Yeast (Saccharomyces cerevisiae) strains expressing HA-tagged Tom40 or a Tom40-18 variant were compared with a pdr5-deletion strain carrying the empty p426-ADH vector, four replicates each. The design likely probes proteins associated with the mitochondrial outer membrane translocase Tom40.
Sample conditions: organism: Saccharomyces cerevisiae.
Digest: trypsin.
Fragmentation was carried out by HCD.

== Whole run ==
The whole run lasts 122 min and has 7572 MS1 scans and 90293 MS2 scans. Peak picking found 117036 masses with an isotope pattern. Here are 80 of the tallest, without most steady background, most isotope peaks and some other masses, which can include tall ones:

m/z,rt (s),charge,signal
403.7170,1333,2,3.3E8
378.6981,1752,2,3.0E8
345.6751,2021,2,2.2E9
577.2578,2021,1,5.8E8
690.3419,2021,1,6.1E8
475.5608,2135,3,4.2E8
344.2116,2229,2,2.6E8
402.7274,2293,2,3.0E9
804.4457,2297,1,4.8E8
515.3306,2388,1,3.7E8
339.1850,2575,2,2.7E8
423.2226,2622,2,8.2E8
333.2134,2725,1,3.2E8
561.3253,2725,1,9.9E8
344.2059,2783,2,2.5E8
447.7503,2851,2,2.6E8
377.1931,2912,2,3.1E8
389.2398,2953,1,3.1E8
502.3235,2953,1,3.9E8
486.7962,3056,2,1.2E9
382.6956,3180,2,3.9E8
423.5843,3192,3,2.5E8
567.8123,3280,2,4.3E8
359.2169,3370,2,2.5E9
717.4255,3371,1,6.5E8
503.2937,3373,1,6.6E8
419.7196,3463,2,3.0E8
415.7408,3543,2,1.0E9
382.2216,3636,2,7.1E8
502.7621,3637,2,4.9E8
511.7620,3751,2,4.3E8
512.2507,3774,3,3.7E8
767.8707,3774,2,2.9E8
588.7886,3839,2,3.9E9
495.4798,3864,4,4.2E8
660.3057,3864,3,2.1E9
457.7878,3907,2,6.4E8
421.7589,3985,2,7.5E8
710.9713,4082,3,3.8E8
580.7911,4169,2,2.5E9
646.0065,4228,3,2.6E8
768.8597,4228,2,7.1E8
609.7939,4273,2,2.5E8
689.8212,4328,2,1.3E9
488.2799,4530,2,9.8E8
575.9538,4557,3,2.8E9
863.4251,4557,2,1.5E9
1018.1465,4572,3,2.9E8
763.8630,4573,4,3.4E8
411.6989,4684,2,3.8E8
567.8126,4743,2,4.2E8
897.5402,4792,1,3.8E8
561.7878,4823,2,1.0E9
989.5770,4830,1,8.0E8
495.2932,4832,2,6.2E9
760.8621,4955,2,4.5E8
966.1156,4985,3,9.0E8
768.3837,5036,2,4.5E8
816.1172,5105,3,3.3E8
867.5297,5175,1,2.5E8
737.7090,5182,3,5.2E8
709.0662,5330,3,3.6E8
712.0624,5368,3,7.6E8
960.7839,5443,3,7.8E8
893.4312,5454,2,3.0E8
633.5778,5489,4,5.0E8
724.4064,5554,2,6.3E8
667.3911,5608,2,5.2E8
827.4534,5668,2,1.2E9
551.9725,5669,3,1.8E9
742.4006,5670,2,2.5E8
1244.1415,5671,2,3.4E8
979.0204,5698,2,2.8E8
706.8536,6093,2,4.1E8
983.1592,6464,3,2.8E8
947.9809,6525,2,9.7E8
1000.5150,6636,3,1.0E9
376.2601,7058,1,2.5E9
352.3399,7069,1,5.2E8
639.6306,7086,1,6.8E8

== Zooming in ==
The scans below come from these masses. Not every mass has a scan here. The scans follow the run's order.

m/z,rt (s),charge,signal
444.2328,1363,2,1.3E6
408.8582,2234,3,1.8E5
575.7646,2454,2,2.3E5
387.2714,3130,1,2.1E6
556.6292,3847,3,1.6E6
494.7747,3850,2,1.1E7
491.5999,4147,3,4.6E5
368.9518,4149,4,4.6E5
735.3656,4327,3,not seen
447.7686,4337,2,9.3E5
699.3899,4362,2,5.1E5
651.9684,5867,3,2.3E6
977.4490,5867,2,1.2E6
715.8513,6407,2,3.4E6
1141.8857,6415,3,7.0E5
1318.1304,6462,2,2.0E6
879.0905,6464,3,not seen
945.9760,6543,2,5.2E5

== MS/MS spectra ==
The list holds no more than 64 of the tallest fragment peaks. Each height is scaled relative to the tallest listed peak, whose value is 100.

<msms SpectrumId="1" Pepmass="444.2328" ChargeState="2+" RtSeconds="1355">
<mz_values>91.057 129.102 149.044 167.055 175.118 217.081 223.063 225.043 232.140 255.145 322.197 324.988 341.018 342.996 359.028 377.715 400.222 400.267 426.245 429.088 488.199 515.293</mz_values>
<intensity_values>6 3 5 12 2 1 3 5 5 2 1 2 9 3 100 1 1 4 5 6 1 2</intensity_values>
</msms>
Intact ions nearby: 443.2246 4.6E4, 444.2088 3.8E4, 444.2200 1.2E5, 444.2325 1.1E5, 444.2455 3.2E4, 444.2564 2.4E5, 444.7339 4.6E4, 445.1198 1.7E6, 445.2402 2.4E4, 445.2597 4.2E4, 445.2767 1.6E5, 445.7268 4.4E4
Match: DEKDPKR
Match probability: 0.90
Labelled peaks: 175.118 y1, 400.267 y3, 515.293 y4, 322.197 y5^2, 488.199 b4, 377.715 y6-H2O^2, 217.081 a2

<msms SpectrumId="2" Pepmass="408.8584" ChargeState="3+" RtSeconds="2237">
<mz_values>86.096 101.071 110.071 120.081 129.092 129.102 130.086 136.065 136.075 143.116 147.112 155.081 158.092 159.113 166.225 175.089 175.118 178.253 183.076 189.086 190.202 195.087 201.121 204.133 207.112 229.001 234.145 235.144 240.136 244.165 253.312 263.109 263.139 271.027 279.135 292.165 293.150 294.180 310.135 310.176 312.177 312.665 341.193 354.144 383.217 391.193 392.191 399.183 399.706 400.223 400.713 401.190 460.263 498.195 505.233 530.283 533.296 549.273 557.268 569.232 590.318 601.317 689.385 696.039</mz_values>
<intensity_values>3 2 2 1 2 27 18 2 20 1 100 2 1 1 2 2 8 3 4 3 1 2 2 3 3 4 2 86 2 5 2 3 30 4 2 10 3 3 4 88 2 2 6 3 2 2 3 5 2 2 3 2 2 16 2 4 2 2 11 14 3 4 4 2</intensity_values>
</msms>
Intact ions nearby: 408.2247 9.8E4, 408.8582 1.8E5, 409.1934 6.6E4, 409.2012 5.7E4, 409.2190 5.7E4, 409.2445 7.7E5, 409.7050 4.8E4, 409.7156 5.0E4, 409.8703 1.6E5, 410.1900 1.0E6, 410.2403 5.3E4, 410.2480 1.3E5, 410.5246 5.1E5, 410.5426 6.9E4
Match: [-17.0265]-QRDDAVSEHGK
Match probability: 0.99
Labelled peaks: 147.112 y1, 204.133 y2, 341.193 y3, 557.268 y5, 279.135 y5^2, 498.195 b4, 569.232 b5, 129.102 y1-H2O, 130.086 y1-NH3, 101.071 Imm-Q, 110.071 Imm-H

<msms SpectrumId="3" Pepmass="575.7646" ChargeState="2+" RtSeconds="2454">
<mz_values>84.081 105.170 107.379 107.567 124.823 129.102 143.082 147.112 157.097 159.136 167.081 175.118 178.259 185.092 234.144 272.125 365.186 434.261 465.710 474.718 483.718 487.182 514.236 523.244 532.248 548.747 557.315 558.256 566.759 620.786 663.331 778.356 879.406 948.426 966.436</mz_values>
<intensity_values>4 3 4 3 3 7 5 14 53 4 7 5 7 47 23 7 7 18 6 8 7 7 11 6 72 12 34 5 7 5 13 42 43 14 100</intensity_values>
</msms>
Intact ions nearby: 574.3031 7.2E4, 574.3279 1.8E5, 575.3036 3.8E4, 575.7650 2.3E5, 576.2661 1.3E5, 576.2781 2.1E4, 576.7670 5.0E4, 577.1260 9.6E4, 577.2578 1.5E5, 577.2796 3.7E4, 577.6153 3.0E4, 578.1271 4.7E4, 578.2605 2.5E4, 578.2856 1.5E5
Match: SPSTDNDSISK
Match probability: 0.99
Labelled peaks: 147.112 y1, 234.144 y2, 434.261 y4, 663.331 y6, 778.356 y7, 879.406 y8, 966.436 y9, 483.718 y9^2, 532.248 y10^2, 185.092 b2, 272.125 b3, 129.102 y1-H2O, 948.426 y9-H2O, 474.718 y9-H2O^2, 523.244 y10-H2O^2, 167.081 b2-H2O, 157.097 a2, 566.759 precursor-H2O^2, 84.081 Imm-K-NH3

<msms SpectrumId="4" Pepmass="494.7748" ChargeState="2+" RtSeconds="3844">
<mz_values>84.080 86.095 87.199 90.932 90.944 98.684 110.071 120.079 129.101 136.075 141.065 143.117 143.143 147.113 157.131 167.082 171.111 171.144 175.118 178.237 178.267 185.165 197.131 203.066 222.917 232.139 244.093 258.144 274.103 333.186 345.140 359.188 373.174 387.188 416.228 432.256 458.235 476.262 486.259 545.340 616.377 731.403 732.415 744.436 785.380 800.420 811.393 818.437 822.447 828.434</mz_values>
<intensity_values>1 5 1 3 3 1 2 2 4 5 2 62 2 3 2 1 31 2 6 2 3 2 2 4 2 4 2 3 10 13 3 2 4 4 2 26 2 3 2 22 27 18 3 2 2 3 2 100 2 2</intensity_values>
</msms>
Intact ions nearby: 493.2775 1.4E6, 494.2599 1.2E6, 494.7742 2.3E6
Match: AVSDALVTGR
Match probability: 0.99
Labelled peaks: 175.118 y1, 232.139 y2, 333.186 y3, 432.256 y4, 545.340 y5, 616.377 y6, 731.403 y7, 818.437 y8, 171.111 b2, 258.144 b3, 373.174 b4, 800.420 y8-H2O, 143.117 a2, 486.259 precursor-NH3^2, 203.066 internal SD, 274.103 internal SDA, 387.188 internal SDAL, 86.095 Imm-L/I

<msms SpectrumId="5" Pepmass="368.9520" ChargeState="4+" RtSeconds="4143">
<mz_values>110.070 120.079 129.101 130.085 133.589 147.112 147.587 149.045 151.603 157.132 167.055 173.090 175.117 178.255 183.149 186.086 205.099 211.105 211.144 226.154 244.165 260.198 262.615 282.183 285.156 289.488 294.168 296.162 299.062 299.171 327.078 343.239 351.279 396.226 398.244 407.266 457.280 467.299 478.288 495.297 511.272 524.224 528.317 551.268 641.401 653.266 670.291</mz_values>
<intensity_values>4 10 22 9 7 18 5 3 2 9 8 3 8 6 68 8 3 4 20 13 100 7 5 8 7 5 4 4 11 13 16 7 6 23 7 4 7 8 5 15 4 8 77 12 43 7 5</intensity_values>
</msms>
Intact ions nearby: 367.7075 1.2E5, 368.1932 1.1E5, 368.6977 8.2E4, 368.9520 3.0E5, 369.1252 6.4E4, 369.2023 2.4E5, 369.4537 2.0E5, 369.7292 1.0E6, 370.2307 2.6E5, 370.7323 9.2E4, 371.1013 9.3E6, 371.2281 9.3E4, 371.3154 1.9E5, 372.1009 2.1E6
Match: RHDDEKLTAFLK
Match probability: 0.90
Labelled peaks: 147.112 y1, 260.198 y2, 407.266 y3, 294.168 b2, 147.587 b2^2, 205.099 b3^2, 524.224 b4, 262.615 b4^2, 653.266 b5, 129.101 y1-H2O, 130.085 y1-NH3, 110.070 Imm-H, 120.079 Imm-F

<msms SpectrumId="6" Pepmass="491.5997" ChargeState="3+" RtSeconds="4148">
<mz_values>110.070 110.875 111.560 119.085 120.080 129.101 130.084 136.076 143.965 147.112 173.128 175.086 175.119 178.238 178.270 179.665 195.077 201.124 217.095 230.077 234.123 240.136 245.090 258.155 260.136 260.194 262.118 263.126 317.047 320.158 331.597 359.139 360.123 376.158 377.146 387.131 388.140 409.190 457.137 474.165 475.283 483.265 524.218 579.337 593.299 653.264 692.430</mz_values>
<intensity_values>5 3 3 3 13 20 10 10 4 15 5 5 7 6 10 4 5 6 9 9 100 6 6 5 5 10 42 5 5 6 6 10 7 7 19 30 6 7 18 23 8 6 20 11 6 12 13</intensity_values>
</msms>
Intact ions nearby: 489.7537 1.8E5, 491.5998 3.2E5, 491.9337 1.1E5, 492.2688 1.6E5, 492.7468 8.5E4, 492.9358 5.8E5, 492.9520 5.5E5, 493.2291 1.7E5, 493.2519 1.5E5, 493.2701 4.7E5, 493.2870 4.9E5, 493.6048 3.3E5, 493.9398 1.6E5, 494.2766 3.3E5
Same neutral mass as scan 5, in a different charge state and at about the same time. Recurring here: that scan's b4, b5, y1 and y2.
Match: RHDDEKLTAFLK
Match probability: 0.99
Labelled peaks: 147.112 y1, 260.194 y2, 579.337 y5, 692.430 y6, 475.283 y8^2, 409.190 b3, 524.218 b4, 653.264 b5, 129.101 y1-H2O, 130.084 y1-NH3, 320.158 internal TAF, 110.070 Imm-H, 120.080 Imm-F

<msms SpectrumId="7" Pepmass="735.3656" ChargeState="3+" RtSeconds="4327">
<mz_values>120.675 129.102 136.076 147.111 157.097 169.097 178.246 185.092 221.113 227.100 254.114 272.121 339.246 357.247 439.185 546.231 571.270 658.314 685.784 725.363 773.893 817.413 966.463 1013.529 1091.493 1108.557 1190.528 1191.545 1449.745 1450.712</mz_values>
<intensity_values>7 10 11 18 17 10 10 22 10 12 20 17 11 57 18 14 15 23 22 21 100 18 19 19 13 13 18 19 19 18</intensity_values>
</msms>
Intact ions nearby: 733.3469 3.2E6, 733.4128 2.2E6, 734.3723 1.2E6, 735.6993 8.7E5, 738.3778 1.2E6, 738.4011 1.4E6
Match: SPSIDASPPENNSSHN[+0.9840]IVPIK
Match probability: 0.30
Also possible: SPSIDASPPEN[+0.9840]NSSHNIVPIK (0.30); SPSIDASPPENN[+0.9840]SSHNIVPIK (0.25); something unlisted (0.15)
The peaks do not settle the modification site.
Labelled peaks (best match): 147.111 y1, 357.247 y3, 1449.745 y13, 725.363 y13^2, 773.893 y14^2, 817.413 y15^2, 185.092 b2, 272.121 b3, 571.270 b6, 658.314 b7, 129.102 y1-H2O, 254.114 b3-H2O, 1191.545 b12-H2O, 157.097 a2, 227.100 internal PE

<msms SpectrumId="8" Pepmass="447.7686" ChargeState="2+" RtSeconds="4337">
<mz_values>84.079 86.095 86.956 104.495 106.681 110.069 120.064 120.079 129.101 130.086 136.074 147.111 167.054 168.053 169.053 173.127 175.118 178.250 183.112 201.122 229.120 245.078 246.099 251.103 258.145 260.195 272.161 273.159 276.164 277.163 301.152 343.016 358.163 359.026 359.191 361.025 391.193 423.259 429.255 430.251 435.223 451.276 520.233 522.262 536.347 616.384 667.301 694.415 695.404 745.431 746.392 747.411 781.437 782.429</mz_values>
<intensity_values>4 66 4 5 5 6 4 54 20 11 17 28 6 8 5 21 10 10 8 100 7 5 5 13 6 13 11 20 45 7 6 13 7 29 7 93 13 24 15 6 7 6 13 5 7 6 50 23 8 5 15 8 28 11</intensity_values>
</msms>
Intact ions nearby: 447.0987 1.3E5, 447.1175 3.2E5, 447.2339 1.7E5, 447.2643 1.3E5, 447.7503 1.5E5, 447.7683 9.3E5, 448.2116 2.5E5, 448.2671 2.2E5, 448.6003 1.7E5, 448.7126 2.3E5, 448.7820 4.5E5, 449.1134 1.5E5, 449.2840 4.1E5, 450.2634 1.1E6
Match: LSSAIYLK
Match probability: 0.99
Labelled peaks: 147.111 y1, 260.195 y2, 423.259 y3, 536.347 y4, 694.415 y6, 781.437 y7, 201.122 b2, 359.191 b4, 129.101 y1-H2O, 130.086 y1-NH3, 183.112 b2-H2O, 173.127 a2, 272.161 internal SAI, 435.223 internal SAIY, 84.079 Imm-K-NH3, 86.095 Imm-L/I, 136.074 Imm-Y

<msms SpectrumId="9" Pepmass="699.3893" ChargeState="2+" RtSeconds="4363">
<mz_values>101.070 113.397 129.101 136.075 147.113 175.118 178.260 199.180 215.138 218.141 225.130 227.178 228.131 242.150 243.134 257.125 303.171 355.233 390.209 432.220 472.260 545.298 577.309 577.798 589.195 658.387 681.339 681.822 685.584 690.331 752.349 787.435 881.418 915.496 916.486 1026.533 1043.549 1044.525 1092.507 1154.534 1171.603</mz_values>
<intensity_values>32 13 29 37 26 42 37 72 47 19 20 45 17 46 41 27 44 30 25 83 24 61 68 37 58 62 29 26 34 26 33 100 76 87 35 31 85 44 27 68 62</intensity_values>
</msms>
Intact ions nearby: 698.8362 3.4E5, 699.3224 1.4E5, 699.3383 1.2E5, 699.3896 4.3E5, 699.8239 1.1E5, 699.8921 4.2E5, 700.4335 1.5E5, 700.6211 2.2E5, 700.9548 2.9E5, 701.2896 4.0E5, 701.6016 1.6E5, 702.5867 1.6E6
Match: LLQQQELIEQR
Match probability: 0.99
Labelled peaks: 175.118 y1, 432.220 y3, 545.298 y4, 658.387 y5, 787.435 y6, 915.496 y7, 1043.549 y8, 1171.603 y9, 227.178 b2, 355.233 b3, 1026.533 y8-NH3, 577.309 y9-H2O^2, 577.798 y9-NH3^2, 199.180 a2, 215.138 internal EL-CO, 242.150 internal LQ, 243.134 internal EL, 257.125 internal QQ, 101.070 Imm-Q

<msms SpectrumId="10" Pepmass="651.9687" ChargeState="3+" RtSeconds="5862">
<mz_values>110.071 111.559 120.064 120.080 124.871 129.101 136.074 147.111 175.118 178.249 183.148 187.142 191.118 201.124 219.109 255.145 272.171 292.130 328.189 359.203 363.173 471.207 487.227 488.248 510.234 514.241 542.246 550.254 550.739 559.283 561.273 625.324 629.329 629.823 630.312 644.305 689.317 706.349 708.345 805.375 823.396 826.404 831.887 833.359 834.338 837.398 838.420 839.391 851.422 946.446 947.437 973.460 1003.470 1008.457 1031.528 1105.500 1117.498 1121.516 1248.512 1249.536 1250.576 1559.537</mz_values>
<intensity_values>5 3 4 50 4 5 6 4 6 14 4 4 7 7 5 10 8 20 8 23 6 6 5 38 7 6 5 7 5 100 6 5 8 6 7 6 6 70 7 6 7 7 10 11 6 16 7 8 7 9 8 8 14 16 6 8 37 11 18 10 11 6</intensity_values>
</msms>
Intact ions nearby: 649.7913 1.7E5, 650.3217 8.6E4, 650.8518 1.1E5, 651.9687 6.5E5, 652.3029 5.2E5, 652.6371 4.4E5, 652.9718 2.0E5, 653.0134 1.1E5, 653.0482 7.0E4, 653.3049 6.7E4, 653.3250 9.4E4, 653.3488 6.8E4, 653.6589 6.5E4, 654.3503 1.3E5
Match: SGFAFGHELGNMFAESPR
Match probability: 0.99
Labelled peaks: 175.118 y1, 272.171 y2, 359.203 y3, 488.248 y4, 559.283 y5, 706.349 y6, 837.398 y7, 1008.457 y9, 561.273 y10^2, 1250.576 y11, 831.887 y15^2, 292.130 b3, 363.173 b4, 510.234 b5, 833.359 b8, 946.446 b9, 1003.470 b10, 1117.498 b11, 255.145 y2-NH3, 689.317 y6-NH3, 550.254 b11-H2O^2, 550.739 b11-NH3^2, 110.071 Imm-H, 120.080 Imm-F

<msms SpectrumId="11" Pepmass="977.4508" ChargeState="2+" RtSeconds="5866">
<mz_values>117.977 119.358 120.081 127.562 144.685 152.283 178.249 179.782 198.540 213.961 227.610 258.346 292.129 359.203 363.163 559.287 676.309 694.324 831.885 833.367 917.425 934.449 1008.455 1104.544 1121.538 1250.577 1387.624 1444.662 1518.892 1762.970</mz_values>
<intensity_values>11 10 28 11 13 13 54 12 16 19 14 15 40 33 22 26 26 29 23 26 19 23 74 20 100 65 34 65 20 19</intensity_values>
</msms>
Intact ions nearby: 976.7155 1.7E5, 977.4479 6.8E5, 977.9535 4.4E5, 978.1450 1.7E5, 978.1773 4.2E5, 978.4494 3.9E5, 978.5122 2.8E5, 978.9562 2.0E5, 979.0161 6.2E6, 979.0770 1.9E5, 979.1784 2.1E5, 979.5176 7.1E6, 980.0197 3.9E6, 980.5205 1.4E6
The same neutral mass as scan 10, in a different charge state and at about the same time. Shared peaks include scan 10's b3, y3, y5, y9, y11 and y15^2.
Match: SGFAFGHELGNMFAESPR
Match probability: 0.99
Labelled peaks: 359.203 y3, 559.287 y5, 1008.455 y9, 1121.538 y10, 1250.577 y11, 694.324 y12^2, 1444.662 y13, 831.885 y15^2, 292.129 b3, 363.163 b4, 120.081 Imm-F

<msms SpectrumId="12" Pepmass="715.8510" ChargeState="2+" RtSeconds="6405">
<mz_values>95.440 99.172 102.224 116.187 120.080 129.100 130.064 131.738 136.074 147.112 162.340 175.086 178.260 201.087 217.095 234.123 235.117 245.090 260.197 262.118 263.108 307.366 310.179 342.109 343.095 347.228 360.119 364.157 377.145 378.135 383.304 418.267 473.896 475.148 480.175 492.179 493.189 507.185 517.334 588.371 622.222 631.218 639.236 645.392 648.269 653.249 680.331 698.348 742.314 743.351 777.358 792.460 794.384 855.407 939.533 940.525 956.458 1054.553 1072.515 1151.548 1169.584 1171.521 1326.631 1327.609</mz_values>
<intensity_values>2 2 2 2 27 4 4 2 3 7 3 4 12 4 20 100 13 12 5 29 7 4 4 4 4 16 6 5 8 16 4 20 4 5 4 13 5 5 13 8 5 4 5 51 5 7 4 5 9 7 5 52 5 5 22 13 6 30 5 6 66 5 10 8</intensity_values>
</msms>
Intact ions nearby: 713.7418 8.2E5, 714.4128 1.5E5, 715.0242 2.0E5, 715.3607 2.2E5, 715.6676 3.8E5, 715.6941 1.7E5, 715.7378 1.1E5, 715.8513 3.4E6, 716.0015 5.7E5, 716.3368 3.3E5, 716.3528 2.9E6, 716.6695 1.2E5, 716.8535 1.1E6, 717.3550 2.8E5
Match: NFDDFFGAVASIK
Match probability: 0.99
Labelled peaks: 147.112 y1, 260.197 y2, 347.228 y3, 418.267 y4, 517.334 y5, 588.371 y6, 645.392 y7, 792.460 y8, 939.533 y9, 1054.553 y10, 1169.584 y11, 262.118 b2, 377.145 b3, 492.179 b4, 639.236 b5, 1171.521 b11, 245.090 b2-NH3, 360.119 b3-NH3, 475.148 b4-NH3, 622.222 b5-NH3, 234.123 a2, 120.080 Imm-F

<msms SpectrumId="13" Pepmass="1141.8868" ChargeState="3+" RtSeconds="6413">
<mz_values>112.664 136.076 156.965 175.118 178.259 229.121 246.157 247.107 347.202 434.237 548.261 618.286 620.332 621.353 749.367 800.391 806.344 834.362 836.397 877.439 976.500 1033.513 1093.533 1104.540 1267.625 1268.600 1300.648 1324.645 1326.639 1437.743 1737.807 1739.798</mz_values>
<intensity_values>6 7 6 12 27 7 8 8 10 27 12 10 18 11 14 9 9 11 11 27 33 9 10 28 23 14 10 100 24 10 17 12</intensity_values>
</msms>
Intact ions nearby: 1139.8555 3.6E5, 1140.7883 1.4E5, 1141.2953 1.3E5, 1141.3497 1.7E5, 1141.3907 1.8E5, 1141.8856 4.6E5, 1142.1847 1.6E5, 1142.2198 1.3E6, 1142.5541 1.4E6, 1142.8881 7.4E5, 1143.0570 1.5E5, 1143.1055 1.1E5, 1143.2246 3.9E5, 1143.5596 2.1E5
Match: VM[+15.9949]QTAAFSLAEVSYATGENIGYQVQESVSTAR
Match probability: 0.90
Labelled peaks: 175.118 y1, 246.157 y2, 347.202 y3, 434.237 y4, 620.332 y6, 749.367 y7, 877.439 y8, 976.500 y9, 1267.625 y11, 1324.645 y12, 1437.743 y13, 1737.807 y16, 247.107 b2, 618.286 b6, 136.076 Imm-Y

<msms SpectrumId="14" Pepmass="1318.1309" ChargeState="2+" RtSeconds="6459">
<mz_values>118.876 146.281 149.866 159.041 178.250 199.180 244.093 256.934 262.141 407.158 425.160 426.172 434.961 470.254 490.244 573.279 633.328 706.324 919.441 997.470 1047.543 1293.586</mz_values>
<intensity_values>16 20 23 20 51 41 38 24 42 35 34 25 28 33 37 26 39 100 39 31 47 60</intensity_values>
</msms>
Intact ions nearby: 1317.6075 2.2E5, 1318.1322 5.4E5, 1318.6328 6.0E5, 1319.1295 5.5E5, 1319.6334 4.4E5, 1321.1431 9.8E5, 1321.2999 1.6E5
Match: IIQDYFGYDVQFVQNVTDIDDK
Match probability: 0.90
Labelled peaks: 262.141 y2, 490.244 y4, 706.324 y6, 919.441 y8, 470.254 b4, 633.328 b5, 199.180 a2, 244.093 internal QD, 407.158 internal QDY

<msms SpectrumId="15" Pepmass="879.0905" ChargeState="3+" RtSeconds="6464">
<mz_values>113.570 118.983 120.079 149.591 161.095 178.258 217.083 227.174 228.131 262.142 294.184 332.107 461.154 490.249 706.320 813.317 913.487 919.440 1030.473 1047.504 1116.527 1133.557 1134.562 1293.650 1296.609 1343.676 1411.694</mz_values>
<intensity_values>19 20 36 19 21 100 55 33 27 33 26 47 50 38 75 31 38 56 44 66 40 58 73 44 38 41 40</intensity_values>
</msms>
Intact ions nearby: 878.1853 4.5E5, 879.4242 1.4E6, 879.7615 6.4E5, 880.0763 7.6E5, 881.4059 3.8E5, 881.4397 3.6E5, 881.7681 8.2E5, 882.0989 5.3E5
The same neutral mass as scan 14, at another charge and at about the same time. Shared peaks include scan 14's y2, y4, y6 and y8.
Match: IIQDYFGYDVQFVQNVTDIDDK
Match probability: 0.90
Labelled peaks: 262.142 y2, 490.249 y4, 706.320 y6, 919.440 y8, 1047.504 y9, 1293.650 y11, 227.174 b2, 1030.473 y9-NH3, 120.079 Imm-F

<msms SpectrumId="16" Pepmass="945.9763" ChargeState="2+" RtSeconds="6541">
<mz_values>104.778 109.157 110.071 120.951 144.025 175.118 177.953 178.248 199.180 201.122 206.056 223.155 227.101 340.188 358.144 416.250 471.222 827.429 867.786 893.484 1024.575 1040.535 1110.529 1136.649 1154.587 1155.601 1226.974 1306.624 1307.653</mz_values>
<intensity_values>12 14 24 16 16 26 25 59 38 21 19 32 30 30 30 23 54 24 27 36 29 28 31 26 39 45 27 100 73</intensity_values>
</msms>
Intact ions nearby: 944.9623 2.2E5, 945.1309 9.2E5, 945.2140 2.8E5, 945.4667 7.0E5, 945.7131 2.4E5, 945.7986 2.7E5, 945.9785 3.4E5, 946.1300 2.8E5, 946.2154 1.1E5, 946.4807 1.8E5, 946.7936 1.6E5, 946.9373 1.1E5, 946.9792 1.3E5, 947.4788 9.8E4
Match: unidentified

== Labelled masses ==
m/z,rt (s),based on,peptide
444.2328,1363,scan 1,DEKDPKR
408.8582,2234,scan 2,[-17.0265]-QRDDAVSEHGK
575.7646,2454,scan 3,SPSTDNDSISK
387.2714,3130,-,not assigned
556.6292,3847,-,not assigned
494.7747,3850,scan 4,AVSDALVTGR
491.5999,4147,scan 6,RHDDEKLTAFLK
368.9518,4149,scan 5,RHDDEKLTAFLK
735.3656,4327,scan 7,SPSIDASPPENNSSHN[+0.9840]IVPIK (site uncertain)
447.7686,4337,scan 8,LSSAIYLK
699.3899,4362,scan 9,LLQQQELIEQR
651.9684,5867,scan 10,SGFAFGHELGNMFAESPR
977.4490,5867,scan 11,SGFAFGHELGNMFAESPR
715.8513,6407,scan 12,NFDDFFGAVASIK
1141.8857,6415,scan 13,VM[+15.9949]QTAAFSLAEVSYATGENIGYQVQESVSTAR
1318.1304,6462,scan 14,IIQDYFGYDVQFVQNVTDIDDK
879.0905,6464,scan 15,IIQDYFGYDVQFVQNVTDIDDK
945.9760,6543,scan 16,not assigned